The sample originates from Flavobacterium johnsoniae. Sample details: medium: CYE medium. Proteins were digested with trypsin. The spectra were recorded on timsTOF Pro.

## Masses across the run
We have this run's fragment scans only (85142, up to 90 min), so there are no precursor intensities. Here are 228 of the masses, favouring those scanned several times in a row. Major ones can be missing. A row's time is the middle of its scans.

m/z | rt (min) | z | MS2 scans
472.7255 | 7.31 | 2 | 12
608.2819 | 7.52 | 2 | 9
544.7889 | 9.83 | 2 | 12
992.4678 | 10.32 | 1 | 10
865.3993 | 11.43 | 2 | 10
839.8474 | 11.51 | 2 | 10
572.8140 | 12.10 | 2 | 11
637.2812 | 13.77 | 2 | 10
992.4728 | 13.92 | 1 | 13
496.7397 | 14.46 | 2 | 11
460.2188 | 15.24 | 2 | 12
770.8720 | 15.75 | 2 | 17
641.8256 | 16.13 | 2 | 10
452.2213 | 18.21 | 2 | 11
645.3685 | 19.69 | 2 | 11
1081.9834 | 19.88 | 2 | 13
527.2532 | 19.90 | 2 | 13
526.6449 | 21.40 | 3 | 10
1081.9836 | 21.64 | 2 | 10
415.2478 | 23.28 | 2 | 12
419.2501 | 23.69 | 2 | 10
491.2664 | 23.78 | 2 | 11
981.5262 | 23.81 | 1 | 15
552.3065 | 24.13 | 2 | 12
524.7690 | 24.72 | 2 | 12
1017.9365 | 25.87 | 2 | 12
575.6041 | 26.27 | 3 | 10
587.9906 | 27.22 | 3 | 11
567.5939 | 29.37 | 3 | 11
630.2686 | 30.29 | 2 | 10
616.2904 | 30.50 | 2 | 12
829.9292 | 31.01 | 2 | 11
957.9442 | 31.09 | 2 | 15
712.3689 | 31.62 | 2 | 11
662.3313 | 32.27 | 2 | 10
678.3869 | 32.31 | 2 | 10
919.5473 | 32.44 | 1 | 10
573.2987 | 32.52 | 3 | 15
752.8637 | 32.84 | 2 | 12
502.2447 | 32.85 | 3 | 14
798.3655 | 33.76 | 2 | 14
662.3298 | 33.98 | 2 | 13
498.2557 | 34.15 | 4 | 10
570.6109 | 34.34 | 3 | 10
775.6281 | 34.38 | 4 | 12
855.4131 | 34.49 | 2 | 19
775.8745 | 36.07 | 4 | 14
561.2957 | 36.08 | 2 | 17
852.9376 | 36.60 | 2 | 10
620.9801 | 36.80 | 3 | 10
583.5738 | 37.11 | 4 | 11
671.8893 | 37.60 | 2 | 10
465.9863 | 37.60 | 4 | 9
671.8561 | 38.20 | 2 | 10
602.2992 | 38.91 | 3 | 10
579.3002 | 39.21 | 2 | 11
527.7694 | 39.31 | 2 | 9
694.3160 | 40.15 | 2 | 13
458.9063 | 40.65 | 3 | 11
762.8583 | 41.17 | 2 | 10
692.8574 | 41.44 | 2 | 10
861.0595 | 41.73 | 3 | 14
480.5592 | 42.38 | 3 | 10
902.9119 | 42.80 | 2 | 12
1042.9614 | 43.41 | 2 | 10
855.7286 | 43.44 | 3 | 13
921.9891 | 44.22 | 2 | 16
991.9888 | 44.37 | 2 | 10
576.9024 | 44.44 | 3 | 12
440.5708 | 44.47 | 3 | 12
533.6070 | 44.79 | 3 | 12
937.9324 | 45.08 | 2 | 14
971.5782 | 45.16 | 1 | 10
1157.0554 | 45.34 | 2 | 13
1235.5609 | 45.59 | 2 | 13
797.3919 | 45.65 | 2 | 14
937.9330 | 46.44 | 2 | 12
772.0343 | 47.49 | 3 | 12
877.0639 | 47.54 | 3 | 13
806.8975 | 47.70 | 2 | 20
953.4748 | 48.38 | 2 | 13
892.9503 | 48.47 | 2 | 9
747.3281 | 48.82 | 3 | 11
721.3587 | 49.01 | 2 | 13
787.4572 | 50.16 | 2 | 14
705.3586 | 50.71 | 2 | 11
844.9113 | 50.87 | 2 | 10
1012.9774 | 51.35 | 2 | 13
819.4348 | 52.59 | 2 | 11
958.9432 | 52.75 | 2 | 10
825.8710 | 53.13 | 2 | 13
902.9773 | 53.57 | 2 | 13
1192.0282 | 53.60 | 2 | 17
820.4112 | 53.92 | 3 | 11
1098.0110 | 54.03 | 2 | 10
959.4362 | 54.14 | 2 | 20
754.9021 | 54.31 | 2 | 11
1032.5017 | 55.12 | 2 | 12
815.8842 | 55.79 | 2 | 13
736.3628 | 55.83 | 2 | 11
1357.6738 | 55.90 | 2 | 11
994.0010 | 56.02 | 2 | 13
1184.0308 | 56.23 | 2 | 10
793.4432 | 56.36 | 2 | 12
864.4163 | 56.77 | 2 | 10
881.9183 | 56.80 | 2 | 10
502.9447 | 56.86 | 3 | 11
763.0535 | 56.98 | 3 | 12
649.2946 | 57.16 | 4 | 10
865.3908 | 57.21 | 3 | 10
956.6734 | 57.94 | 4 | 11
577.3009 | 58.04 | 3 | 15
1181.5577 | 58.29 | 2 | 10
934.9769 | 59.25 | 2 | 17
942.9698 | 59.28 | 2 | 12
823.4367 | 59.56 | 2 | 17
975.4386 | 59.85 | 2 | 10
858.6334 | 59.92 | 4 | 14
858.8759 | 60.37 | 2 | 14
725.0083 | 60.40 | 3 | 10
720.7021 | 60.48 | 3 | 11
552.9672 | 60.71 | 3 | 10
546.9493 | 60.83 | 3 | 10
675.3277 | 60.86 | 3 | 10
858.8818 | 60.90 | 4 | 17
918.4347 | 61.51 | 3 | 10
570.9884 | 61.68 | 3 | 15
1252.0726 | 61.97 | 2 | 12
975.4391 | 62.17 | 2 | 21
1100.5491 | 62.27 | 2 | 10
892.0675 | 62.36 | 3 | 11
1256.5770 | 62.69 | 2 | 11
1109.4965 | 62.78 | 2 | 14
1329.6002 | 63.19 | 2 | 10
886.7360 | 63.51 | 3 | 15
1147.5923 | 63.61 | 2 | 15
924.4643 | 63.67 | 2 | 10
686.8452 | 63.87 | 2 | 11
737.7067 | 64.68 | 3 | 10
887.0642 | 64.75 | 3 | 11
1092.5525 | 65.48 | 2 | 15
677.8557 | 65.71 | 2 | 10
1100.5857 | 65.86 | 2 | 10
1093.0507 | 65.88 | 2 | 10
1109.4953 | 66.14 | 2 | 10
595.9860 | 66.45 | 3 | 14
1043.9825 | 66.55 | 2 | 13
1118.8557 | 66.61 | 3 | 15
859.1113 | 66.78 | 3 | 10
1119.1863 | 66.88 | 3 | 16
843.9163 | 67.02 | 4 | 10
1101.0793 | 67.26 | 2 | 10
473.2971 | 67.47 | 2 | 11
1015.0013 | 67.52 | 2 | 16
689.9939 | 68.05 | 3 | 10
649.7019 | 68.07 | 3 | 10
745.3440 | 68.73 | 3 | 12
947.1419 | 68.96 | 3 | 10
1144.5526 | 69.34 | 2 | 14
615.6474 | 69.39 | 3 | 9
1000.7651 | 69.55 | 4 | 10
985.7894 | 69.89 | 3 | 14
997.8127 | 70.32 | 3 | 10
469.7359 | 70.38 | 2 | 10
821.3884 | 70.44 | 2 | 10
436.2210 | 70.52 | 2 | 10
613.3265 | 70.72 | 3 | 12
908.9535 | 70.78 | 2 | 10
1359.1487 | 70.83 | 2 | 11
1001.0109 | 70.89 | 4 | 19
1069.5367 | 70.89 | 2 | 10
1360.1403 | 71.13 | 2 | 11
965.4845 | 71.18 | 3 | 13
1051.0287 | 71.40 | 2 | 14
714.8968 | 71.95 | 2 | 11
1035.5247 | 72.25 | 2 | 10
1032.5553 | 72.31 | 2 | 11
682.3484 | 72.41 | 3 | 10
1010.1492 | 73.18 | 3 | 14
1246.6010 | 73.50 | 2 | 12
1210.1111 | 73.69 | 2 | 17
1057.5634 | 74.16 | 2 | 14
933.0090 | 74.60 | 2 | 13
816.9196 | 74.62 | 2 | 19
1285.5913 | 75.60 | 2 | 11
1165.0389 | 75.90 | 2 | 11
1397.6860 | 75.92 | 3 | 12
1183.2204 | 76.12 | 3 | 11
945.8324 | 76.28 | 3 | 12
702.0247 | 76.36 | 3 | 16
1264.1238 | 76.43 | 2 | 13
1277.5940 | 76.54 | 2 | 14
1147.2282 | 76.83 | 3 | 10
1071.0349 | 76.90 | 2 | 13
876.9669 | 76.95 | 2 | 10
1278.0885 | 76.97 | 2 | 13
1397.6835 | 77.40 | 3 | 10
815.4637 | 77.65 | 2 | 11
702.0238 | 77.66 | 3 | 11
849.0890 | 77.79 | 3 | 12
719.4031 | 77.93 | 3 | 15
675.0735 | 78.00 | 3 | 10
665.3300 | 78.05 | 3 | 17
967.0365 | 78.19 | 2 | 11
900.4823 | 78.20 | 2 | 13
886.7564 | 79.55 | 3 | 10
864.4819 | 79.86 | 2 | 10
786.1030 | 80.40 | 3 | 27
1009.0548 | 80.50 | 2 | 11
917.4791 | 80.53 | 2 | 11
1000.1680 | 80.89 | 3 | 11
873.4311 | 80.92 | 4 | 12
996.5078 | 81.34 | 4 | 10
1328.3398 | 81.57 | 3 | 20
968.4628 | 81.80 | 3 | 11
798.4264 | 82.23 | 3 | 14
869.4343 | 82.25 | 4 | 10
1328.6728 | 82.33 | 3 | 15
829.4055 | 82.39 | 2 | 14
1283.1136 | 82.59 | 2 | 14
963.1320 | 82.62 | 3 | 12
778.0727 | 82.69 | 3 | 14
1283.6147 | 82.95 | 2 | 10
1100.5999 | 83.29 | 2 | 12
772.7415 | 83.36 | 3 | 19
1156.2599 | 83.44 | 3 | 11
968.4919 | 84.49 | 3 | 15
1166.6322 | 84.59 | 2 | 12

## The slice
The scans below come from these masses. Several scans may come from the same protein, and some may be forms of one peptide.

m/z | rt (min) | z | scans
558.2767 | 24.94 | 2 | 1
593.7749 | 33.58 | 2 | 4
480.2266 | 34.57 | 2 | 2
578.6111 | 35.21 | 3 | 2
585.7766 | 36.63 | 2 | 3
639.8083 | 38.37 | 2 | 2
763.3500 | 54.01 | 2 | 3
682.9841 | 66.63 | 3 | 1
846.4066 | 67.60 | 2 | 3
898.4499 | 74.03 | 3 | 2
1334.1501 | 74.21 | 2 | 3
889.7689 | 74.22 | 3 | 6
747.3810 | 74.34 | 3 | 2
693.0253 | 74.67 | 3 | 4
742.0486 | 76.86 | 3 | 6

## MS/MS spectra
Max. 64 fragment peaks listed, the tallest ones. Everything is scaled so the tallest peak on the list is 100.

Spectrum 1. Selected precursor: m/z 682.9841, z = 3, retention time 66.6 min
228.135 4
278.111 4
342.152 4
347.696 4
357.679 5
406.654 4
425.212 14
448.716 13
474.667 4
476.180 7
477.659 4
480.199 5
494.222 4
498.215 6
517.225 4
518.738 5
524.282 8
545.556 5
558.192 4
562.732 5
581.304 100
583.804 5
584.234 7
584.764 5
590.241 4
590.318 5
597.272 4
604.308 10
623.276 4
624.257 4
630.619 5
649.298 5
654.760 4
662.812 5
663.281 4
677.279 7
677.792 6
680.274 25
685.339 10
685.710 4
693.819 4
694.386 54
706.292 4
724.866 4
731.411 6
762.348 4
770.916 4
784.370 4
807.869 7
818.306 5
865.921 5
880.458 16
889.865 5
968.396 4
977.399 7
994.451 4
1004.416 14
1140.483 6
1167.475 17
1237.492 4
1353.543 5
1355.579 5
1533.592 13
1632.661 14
Peak identities: y3 = 425.21; y4 = 524.28; y5 = 581.30; y6 = 694.39; y6^2 = 347.70; y7 = 880.46; b2 = 278.11; b4 = 597.27; b7 = 1004.42; b8 = 1167.48; b8^2 = 584.23; b9 = 1353.54; b9^2 = 677.28
Best candidate: YNRYEDYYWIGVSYR
ID confidence: 99%
Protein: Type IX secretion system membrane protein, PorP/SprF family (SAMN05444388_108157, A0A1M5RI41)

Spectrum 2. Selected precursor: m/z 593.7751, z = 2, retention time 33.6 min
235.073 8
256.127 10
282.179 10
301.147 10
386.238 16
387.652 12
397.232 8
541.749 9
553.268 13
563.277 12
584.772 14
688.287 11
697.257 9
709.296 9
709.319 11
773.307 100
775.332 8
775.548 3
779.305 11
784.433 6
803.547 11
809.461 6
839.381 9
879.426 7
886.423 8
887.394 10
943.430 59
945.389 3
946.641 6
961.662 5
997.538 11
Peak identities: y6 = 773.31; y8 = 943.43; b4 = 301.15; y6-CH4SO = 709.32; y8-CH4SO = 879.43; y10-NH3^2 = 541.75; parent-H2O^2 = 584.77; internal SM(ox) = 235.07
Best candidate: SGVGISM(ox)YNDK
ID confidence: 90%
Protein: Type IX secretion system membrane protein, PorP/SprF family (SAMN05444388_108157, A0A1M5RI41)

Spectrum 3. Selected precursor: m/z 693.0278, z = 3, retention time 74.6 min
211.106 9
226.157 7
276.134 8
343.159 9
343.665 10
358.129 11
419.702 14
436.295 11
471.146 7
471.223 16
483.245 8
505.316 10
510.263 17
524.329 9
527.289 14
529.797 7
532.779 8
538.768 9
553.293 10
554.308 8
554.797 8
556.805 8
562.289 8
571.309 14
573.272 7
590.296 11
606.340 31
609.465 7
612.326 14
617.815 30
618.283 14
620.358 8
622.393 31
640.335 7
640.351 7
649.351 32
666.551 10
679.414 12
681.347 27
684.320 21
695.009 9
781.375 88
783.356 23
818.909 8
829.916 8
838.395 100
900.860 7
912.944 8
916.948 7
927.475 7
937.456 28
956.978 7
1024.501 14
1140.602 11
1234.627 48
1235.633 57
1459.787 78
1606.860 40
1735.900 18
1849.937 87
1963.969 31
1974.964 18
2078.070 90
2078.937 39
Peak identities: y6 = 684.32; y7 = 781.38; y8 = 838.40; y8^2 = 419.70; y9 = 937.46; y10 = 1024.50; y12 = 1234.63; y12^2 = 617.82; y14 = 1459.79; y15 = 1606.86; y17 = 1849.94; y18 = 1963.97; b3 = 343.16; b4 = 471.22; b5 = 618.28; b9^2 = 527.29; b10 = 1140.60; y17-NH3^2 = 916.95; b2-NH3 = 211.11; b10-NH3^2 = 562.29; b12-NH3^2 = 640.34; b18-H2O^2 = 956.98; a5 = 590.30; internal PK = 226.16; internal QF = 276.13; internal PKPLSV = 622.39; y12 isotope = 1235.63
Best candidate: LNDQFPKPLSVGPMAGFMK
ID confidence: 99%
Protein: Type IX secretion system membrane protein, PorP/SprF family (SAMN05444388_108157, A0A1M5RI41)

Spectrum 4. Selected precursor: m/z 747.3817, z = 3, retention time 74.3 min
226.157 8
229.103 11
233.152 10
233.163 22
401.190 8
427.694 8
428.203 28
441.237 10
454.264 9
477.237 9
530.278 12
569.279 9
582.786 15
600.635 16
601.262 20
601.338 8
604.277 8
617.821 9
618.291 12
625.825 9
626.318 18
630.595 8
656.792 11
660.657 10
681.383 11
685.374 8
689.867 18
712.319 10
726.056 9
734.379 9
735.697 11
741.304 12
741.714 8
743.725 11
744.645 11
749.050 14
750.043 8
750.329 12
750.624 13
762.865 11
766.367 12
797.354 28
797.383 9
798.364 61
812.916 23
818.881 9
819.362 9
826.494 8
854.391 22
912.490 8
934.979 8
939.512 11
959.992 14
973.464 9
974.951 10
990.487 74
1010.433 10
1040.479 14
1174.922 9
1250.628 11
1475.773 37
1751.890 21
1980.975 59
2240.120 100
Peak identities: y5 = 569.28; y7 = 797.38; y8 = 854.39; y8^2 = 427.69; y9^2 = 477.24; y10 = 1040.48; y12 = 1250.63; y12^2 = 625.83; y13^2 = 689.87; y14 = 1475.77; b5 = 618.29; b8 = 990.49; b5-NH3 = 601.26; b8-NH3 = 973.46; b12-NH3^2 = 685.37; a2 = 233.16; parent-NH3^3 = 741.71; parent = 2240.12; internal PLSVG = 454.26
Best candidate: FLNDQFPKPLSVGPMAGFM(ox)K
ID confidence: 80%
Close rivals: FLNDQFPKPLSVGPM(ox)AGFMK, 5%
Protein: Type IX secretion system membrane protein, PorP/SprF family (SAMN05444388_108157, A0A1M5RI41)

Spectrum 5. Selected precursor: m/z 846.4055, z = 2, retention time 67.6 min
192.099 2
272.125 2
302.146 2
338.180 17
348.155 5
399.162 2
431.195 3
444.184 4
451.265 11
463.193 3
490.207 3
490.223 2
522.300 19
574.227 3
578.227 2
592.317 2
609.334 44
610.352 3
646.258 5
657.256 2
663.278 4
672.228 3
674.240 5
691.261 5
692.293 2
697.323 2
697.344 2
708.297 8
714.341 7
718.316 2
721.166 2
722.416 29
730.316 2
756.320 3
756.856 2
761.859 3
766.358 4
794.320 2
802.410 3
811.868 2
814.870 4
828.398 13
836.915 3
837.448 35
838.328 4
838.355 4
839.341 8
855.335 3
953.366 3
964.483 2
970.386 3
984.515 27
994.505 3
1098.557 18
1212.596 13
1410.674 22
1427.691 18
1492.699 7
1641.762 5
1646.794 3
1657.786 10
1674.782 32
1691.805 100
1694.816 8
Peak identities: y2 = 338.18; y3 = 451.27; y4 = 522.30; y5 = 609.33; y6 = 722.42; y7 = 837.45; y8 = 984.52; y9 = 1098.56; y10 = 1212.60; y12 = 1427.69; y12^2 = 714.34; b6 = 708.30; b8 = 970.39; y12-NH3 = 1410.67; b3-H2O = 348.16; b6-NH3 = 691.26; b7-NH3 = 838.33; b8-NH3 = 953.37; parent = 1691.81; internal TNNN = 444.18; internal NNNF = 490.21
Best candidate: YTTNNNFDISALYR
ID confidence: 99%
Protein: Type IX secretion system membrane protein, PorP/SprF family (SAMN05444388_108157, A0A1M5RI41)

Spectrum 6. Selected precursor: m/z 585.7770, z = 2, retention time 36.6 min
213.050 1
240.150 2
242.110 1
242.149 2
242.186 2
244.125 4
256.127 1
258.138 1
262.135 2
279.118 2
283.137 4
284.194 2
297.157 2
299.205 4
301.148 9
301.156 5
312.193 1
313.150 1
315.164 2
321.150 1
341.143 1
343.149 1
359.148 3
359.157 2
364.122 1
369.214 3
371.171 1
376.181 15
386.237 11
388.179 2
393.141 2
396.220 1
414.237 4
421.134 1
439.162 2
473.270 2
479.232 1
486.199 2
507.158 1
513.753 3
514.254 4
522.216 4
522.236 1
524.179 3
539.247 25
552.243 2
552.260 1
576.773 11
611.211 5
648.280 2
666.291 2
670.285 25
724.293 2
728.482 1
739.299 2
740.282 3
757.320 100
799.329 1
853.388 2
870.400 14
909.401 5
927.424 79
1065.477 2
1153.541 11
Against scan 2, this peptide measures about 16.00 Da lighter. Recurring here: scan 2's b4. Moved by the same mass: scan 2's y6 to 757.32, y8 to 927.42.
Peak identities: y2 = 262.14; y3 = 376.18; y4 = 539.25; y5 = 670.29; y6 = 757.32; y7 = 870.40; y8 = 927.42; y9^2 = 513.75; b3 = 244.13; b4 = 301.15; b5 = 414.24; b9 = 909.40; y3-NH3 = 359.16; y4-NH3 = 522.22; y6-H2O = 739.30; y6-NH3 = 740.28; y7-NH3 = 853.39; b4-H2O = 283.14; b5-H2O = 396.22; a5 = 386.24; parent-H2O^2 = 576.77; internal YND = 393.14; internal MYND = 524.18
Best candidate: SGVGISMYNDK
ID confidence: 99%
Protein: Type IX secretion system membrane protein, PorP/SprF family (SAMN05444388_108157, A0A1M5RI41)

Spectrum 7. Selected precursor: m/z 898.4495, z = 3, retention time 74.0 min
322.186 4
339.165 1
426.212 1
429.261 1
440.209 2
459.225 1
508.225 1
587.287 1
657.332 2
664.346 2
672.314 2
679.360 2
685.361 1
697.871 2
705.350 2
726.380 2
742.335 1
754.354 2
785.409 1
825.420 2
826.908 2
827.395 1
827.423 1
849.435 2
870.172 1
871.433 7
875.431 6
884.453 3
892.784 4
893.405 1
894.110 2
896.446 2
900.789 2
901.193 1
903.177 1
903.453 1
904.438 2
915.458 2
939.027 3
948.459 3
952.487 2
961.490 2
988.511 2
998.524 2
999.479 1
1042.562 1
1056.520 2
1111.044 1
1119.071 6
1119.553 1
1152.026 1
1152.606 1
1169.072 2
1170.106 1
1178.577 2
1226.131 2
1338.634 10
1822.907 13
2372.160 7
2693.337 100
Peak identities: y2 = 322.19; y8 = 999.48; y11 = 1338.63; y12^2 = 705.35; y14^2 = 826.91; y17^2 = 961.49; y20^2 = 1169.07; b8 = 871.43; b17 = 1822.91; b22 = 2372.16; y17-H2O^2 = 952.49; b4-H2O = 339.17; b5-H2O = 440.21; b7-H2O = 754.35; b11-NH3 = 1152.61; b17-NH3^2 = 903.45; parent-NH3^3 = 892.78; parent = 2693.34
Best candidate: AN(deam)GLTQWVGIKDAPQNQSLYADFR
ID confidence: 75%
Close rivals: ANGLTQ(deam)WVGIKDAPQNQSLYADFR, 10%
Protein: Type IX secretion system membrane protein, PorP/SprF family (SAMN05444388_108157, A0A1M5RI41)

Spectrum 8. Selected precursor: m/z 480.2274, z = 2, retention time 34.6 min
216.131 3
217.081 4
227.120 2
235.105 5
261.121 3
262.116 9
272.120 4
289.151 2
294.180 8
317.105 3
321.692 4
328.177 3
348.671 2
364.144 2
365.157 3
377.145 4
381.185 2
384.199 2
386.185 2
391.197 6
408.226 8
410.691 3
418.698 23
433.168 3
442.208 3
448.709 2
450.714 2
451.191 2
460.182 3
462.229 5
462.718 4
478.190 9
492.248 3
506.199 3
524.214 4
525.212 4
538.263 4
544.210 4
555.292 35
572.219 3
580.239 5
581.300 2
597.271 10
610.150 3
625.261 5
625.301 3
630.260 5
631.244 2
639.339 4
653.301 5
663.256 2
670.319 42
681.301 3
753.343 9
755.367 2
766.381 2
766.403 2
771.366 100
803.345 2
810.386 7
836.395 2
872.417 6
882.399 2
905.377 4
Peak identities: y2 = 294.18; y3 = 408.23; y4 = 555.29; y5 = 670.32; y6 = 771.37; y6^2 = 386.19; y7 = 872.42; y3-NH3 = 391.20; y4-NH3 = 538.26; y5-NH3 = 653.30; y6-H2O = 753.34; b3-H2O = 272.12; internal TD = 217.08; internal FN = 262.12; internal DFN = 377.15; internal TDFN = 478.19; internal DFNF = 524.21
Best candidate: STTDFNFK
ID confidence: 99%
Protein: Type IX secretion system membrane protein, PorP/SprF family (SAMN05444388_108157, A0A1M5RI41)

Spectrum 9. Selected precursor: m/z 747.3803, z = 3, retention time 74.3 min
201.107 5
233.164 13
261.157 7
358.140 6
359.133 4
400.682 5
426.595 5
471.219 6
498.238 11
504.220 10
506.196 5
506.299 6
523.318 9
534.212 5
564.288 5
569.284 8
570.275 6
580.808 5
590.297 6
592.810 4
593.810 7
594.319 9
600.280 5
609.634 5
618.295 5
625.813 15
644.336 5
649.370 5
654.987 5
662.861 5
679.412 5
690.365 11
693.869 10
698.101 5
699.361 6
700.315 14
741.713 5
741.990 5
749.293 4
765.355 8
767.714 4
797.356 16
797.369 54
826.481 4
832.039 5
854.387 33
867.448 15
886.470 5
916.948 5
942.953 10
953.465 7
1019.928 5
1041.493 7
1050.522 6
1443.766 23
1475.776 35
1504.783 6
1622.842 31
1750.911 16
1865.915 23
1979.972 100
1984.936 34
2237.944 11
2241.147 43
Peak identities: y4 = 498.24; y5 = 569.28; y6 = 700.32; y7 = 797.37; y8 = 854.39; y9 = 953.47; y12^2 = 625.81; y14 = 1475.78; y15 = 1622.84; y16 = 1750.91; y17 = 1865.92; y18 = 1979.97; b2 = 261.16; b5 = 618.30; b6 = 765.36; b11^2 = 644.34; b12^2 = 693.87; b13 = 1443.77; y16-NH3^2 = 867.45; b5-H2O = 600.28; a2 = 233.16; a5 = 590.30; parent-NH3^3 = 741.71; internal LNDQ = 471.22
Best candidate: FLNDQFPKPLSVGPMAGFM(ox)K
ID confidence: 99%
Protein: Type IX secretion system membrane protein, PorP/SprF family (SAMN05444388_108157, A0A1M5RI41)

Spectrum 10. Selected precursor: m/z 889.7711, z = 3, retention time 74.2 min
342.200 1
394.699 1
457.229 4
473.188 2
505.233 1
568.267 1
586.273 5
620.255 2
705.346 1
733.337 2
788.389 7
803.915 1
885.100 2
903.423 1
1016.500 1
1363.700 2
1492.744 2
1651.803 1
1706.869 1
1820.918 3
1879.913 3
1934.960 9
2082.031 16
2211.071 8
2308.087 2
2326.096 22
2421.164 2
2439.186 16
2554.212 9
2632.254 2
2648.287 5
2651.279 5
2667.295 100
Peak identities: y4 = 505.23; y7 = 788.39; y7^2 = 394.70; y8 = 903.42; y9 = 1016.50; y12 = 1363.70; y13 = 1492.74; y15 = 1706.87; y16 = 1820.92; y17 = 1934.96; y18 = 2082.03; y19 = 2211.07; y20 = 2326.10; y21 = 2439.19; y22 = 2554.21; b3 = 342.20; b4 = 457.23; b5 = 586.27; b6 = 733.34; b14 = 1651.80; b16 = 1879.91; y20-H2O = 2308.09; y21-H2O = 2421.16; b5-H2O = 568.27; a6 = 705.35; parent = 2667.30; internal DIDE = 473.19
Best candidate: IDIDEFNNTIEHPILDPSVTDNR
ID confidence: 99%
Protein: Type IX secretion system membrane protein, PorP/SprF family (SAMN05444388_108157, A0A1M5RI41)

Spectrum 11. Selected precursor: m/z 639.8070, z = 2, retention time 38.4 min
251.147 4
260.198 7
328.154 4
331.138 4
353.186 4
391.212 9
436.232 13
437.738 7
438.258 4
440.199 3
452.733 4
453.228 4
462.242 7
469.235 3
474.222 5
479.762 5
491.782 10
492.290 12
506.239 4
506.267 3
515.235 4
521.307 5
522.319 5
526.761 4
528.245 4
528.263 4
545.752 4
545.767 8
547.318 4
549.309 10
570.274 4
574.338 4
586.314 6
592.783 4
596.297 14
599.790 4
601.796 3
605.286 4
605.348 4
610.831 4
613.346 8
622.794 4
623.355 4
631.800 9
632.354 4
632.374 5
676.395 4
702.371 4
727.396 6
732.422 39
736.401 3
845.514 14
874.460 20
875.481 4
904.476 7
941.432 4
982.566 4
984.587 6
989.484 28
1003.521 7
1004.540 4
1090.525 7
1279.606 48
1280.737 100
Against scan 8, this peptide measures about 319.16 Da heavier. Moved by the same mass: that scan's y2 to 613.35 (y4 here), y3 to 727.40 (y5 here), y4 to 874.46 (y6 here), y5 to 989.48 (y7 here), y6 to 1090.53 (y8 here).
Peak identities: y4 = 613.35; y5 = 727.40; y6 = 874.46; y6^2 = 437.74; y7 = 989.48; y8 = 1090.53; y8^2 = 545.77; y9^2 = 596.30; b8 = 941.43
Best candidate: STTDFNFKYR
ID confidence: 99%
Protein: Type IX secretion system membrane protein, PorP/SprF family (SAMN05444388_108157, A0A1M5RI41)

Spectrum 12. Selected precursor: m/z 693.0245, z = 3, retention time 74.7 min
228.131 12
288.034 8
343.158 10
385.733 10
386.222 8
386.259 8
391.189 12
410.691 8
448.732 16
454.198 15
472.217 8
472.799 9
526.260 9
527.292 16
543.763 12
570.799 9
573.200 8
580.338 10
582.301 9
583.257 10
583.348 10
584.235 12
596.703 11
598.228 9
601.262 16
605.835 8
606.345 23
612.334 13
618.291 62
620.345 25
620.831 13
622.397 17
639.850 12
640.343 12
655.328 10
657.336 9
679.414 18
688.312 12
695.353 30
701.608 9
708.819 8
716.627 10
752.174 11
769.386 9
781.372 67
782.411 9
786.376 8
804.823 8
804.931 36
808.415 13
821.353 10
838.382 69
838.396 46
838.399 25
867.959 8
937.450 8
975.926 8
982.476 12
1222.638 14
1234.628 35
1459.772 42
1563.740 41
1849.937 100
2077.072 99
Same precursor as scan 3 and at about the same time. Shared peaks include scan 3's b5, b9^2, y7, y8, y9, y12, y14 and y17.
Peak identities: y7 = 781.37; y7^2 = 391.19; y8 = 838.40; y9 = 937.45; y12 = 1234.63; y14 = 1459.77; y16^2 = 867.96; y17 = 1849.94; y18^2 = 982.48; y18^3 = 655.33; b2 = 228.13; b3 = 343.16; b5 = 618.29; b9^2 = 527.29; b10^2 = 570.80; b11^2 = 620.35; y8-NH3 = 821.35; b4-NH3 = 454.20; b5-NH3 = 601.26; b11-NH3 = 1222.64; b12-H2O^2 = 639.85; b12-NH3^2 = 640.34
Best candidate: LNDQFPKPLSVGPMAGFMK
ID confidence: 99%
Protein: Type IX secretion system membrane protein, PorP/SprF family (SAMN05444388_108157, A0A1M5RI41)

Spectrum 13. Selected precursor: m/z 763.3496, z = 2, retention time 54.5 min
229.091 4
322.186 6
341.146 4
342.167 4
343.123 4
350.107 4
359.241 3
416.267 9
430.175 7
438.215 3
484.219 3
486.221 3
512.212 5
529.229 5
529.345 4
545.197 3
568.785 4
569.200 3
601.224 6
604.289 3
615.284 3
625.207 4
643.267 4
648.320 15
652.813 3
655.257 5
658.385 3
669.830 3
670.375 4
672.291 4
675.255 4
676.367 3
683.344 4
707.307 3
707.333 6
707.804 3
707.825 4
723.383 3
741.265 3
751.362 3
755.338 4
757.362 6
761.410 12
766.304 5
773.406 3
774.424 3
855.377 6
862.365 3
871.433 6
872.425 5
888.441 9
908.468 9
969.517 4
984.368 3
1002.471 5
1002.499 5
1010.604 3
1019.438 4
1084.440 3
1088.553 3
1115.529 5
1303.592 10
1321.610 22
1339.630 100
Peak identities: no assignments
Best candidate: unknown

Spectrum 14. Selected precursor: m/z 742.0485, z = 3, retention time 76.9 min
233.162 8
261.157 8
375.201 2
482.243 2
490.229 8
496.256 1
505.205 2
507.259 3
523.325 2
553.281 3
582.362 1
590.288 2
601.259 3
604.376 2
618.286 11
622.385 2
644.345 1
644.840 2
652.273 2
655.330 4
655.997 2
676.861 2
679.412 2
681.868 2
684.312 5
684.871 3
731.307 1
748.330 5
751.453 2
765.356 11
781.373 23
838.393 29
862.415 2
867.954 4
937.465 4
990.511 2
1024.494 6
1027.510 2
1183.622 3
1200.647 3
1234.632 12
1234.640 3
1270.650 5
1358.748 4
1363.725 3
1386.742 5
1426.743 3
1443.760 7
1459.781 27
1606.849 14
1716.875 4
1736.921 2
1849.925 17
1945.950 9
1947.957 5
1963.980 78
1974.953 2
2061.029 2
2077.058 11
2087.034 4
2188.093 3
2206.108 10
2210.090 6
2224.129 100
Compared with scan 9, the neutral mass is about 16.00 Da lighter. Recurring here: scan 9's b2, b5, b6, b11^2 and b13. Moved by the same mass: that scan's y4 to 482.24, y5 to 553.28, y6 to 684.31, y7 to 781.37, y8 to 838.39.
Peak identities: y4 = 482.24; y5 = 553.28; y6 = 684.31; y7 = 781.37; y8 = 838.39; y9 = 937.47; y10 = 1024.49; y12 = 1234.63; y13^2 = 681.87; y14 = 1459.78; y15 = 1606.85; y16^2 = 867.95; y17 = 1849.93; y18 = 1963.98; y18^3 = 655.33; y19 = 2077.06; b2 = 261.16; b3 = 375.20; b4 = 490.23; b5 = 618.29; b6 = 765.36; b7 = 862.42; b8 = 990.51; b10 = 1200.65; b11^2 = 644.35; b12 = 1386.74; b13 = 1443.76; y16-H2O = 1716.88; y18-H2O = 1945.95; b5-NH3 = 601.26; b6-NH3 = 748.33; b10-NH3 = 1183.62; b11-NH3 = 1270.65; b12-H2O^2 = 684.87; b13-NH3 = 1426.74; a2 = 233.16; a12 = 1358.75; parent = 2224.13; internal NDQF = 505.21; internal PKPLS = 523.33
Best candidate: FLNDQFPKPLSVGPMAGFMK
ID confidence: 99%
Protein: Type IX secretion system membrane protein, PorP/SprF family (SAMN05444388_108157, A0A1M5RI41)

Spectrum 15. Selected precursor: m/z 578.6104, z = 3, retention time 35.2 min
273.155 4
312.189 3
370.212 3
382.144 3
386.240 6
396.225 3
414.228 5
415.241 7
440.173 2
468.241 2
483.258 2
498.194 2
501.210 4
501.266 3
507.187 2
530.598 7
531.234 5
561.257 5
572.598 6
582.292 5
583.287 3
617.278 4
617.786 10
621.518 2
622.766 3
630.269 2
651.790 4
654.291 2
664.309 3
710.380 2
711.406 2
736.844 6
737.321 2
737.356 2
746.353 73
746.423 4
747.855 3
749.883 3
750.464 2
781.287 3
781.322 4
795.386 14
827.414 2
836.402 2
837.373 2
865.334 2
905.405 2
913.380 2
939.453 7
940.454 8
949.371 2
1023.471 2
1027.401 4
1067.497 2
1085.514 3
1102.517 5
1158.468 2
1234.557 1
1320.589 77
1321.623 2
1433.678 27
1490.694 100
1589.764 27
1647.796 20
Compared with scan 6, the neutral mass is about 563.27 Da heavier. The peaks in common include scan 6's b5. Shifted by that mass: that scan's y3 to 939.45 (y8 here), y4 to 1102.52 (y9 here), y6 to 1320.59 (y11 here), y7 to 1433.68 (y12 here), y8 to 1490.69 (y13 here).
Peak identities: y4 = 468.24; y5 = 582.29; y6 = 710.38; y8 = 939.45; y9 = 1102.52; y10^2 = 617.28; y11 = 1320.59; y12 = 1433.68; y13 = 1490.69; y14 = 1589.76; b5 = 414.23; b6 = 501.27; b8 = 795.39; y11-H2O^2 = 651.79; y13-H2O^2 = 736.84; b5-H2O = 396.23; b6-H2O = 483.26; a5 = 386.24; parent-H2O^3 = 572.60; internal SMY = 382.14; y8 isotope = 940.45
Best candidate: SGVGISMYNDKNGYTK
ID confidence: 99%
Protein: Type IX secretion system membrane protein, PorP/SprF family (SAMN05444388_108157, A0A1M5RI41)

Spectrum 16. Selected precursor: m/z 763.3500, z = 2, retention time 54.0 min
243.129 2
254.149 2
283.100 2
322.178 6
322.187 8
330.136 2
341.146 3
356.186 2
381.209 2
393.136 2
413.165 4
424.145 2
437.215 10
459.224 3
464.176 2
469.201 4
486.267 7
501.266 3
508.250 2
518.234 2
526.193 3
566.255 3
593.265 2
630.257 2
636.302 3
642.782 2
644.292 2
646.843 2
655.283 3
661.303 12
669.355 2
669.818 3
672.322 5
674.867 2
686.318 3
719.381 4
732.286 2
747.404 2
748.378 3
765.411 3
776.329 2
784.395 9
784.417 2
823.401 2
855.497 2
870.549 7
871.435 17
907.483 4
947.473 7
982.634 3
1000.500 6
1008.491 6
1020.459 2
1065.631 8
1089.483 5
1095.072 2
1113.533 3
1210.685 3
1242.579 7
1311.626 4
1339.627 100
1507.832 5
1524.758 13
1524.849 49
Peak identities: y2 = 322.19; y3 = 437.22; y4 = 508.25; y6 = 784.40; y7 = 871.44; y9 = 1113.53; y10 = 1242.58; y11 = 1339.63; b4 = 413.17; b10 = 1089.48; y11-H2O^2 = 661.30; internal PQ(deam)N = 341.15; internal PQ(deam)NQ = 469.20
Best candidate: DAPQ(deam)NQSLYADFR
ID confidence: 98%
Protein: Type IX secretion system membrane protein, PorP/SprF family (SAMN05444388_108157, A0A1M5RI41)

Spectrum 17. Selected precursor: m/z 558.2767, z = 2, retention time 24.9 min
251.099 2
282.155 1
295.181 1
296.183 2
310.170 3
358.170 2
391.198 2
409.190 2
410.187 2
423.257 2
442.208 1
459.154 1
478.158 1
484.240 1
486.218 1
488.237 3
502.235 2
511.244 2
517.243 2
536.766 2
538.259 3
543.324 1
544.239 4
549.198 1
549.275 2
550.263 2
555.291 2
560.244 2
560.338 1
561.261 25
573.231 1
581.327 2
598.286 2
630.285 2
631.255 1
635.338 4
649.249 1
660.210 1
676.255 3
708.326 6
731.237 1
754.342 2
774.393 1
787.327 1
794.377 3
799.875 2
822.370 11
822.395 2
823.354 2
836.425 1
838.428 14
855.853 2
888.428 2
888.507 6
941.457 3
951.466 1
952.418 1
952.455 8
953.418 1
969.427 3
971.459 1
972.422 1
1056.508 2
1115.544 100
Peak identities: y4 = 555.29; b5 = 561.26; b6 = 708.33; b7 = 822.37; b8 = 969.43; y3-NH3 = 391.20; y4-NH3 = 538.26; y6-NH3 = 754.34; b5-NH3 = 544.24; b8-NH3 = 952.42; a7 = 794.38; parent-H2O^2 = 549.28; parent = 1115.54; b8-NH3 isotope = 953.42
Best candidate: RSTTDFNFK
ID confidence: 95%
Protein: Type IX secretion system membrane protein, PorP/SprF family (SAMN05444388_108157, A0A1M5RI41)

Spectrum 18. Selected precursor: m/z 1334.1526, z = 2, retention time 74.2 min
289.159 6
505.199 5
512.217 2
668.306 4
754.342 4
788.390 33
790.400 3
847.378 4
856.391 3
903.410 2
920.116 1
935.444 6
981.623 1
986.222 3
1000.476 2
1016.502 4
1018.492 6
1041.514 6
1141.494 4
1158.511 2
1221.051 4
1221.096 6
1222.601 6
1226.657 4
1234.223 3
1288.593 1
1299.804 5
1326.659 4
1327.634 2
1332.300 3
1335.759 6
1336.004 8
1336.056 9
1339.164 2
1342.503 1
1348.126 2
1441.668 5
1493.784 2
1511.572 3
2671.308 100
Same neutral mass as scan 10, at another charge and at about the same time. Shared peaks include scan 10's y7, y8 and y9.
Peak identities: y2 = 289.16; y7 = 788.39; y8 = 903.41; y9 = 1016.50; y11 = 1226.66; y18^2 = 1041.51; b7 = 847.38; b12 = 1441.67; b10-NH3 = 1158.51
Best candidate: IDIDEFNNTIEHPILDPSVTDNR
ID confidence: 90%
Protein: Type IX secretion system membrane protein, PorP/SprF family (SAMN05444388_108157, A0A1M5RI41)

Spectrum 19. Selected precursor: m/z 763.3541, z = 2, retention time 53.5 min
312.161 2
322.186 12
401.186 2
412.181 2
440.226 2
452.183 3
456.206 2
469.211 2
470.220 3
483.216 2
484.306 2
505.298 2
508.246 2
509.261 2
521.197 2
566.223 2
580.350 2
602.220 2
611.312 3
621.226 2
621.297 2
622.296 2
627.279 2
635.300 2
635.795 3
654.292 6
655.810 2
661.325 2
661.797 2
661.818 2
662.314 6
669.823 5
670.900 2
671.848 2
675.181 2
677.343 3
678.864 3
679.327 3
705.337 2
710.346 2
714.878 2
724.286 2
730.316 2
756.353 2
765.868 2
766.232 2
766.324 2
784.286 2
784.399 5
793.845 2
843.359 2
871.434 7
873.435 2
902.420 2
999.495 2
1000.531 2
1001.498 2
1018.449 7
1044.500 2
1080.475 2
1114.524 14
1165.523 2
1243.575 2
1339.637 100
Same precursor as scan 16 and at about the same time. A modification may sit on another residue here, which would move the fragments between the two sites. Recurring here: scan 16's y2, y4, y6, y7 and y11.
Peak identities: y2 = 322.19; y4 = 508.25; y6 = 784.40; y7 = 871.43; y8 = 999.50; y9 = 1114.52; y11 = 1339.64; b4 = 412.18; b9 = 1018.45; y5-NH3 = 654.29; y11-H2O^2 = 661.33; y11-NH3^2 = 661.80; b7-H2O = 724.29
Best candidate: DAPQN(deam)QSLYADFR
ID confidence: 90%
Protein: Type IX secretion system membrane protein, PorP/SprF family (SAMN05444388_108157, A0A1M5RI41)

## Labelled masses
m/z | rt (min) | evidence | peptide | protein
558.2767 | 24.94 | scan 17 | RSTTDFNFK | Type IX secretion system membrane protein, PorP/SprF family (A0A1M5RI41)
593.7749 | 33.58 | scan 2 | SGVGISM(ox)YNDK | Type IX secretion system membrane protein, PorP/SprF family (A0A1M5RI41)
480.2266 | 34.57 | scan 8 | STTDFNFK | Type IX secretion system membrane protein, PorP/SprF family (A0A1M5RI41)
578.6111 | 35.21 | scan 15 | SGVGISMYNDKNGYTK | Type IX secretion system membrane protein, PorP/SprF family (A0A1M5RI41)
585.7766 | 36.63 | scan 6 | SGVGISMYNDK | Type IX secretion system membrane protein, PorP/SprF family (A0A1M5RI41)
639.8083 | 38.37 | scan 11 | STTDFNFKYR | Type IX secretion system membrane protein, PorP/SprF family (A0A1M5RI41)
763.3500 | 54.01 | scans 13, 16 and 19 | DAPQ(deam)NQSLYADFR | Type IX secretion system membrane protein, PorP/SprF family (A0A1M5RI41)
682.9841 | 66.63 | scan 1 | YNRYEDYYWIGVSYR | Type IX secretion system membrane protein, PorP/SprF family (A0A1M5RI41)
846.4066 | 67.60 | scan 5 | YTTNNNFDISALYR | Type IX secretion system membrane protein, PorP/SprF family (A0A1M5RI41)
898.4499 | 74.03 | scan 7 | AN(deam)GLTQWVGIKDAPQNQSLYADFR (site uncertain) | Type IX secretion system membrane protein, PorP/SprF family (A0A1M5RI41)
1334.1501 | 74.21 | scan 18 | IDIDEFNNTIEHPILDPSVTDNR | Type IX secretion system membrane protein, PorP/SprF family (A0A1M5RI41)
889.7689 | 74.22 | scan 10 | IDIDEFNNTIEHPILDPSVTDNR | Type IX secretion system membrane protein, PorP/SprF family (A0A1M5RI41)
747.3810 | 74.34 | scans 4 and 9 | FLNDQFPKPLSVGPMAGFM(ox)K | Type IX secretion system membrane protein, PorP/SprF family (A0A1M5RI41)
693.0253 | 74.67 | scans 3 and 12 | LNDQFPKPLSVGPMAGFMK | Type IX secretion system membrane protein, PorP/SprF family (A0A1M5RI41)
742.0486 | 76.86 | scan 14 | FLNDQFPKPLSVGPMAGFMK | Type IX secretion system membrane protein, PorP/SprF family (A0A1M5RI41)

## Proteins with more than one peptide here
- Scans 1, 2, 3, 4, 5, 6, 7, 8, 9, 10, 11, 12, 14, 15, 16, 17, 18 and 19: 12 peptides of Type IX secretion system membrane protein, PorP/SprF family (SAMN05444388_108157, A0A1M5RI41). These scans cover residues 80-103, 108-123, 158-194, 258-268 and 270-304 of its 352 residues.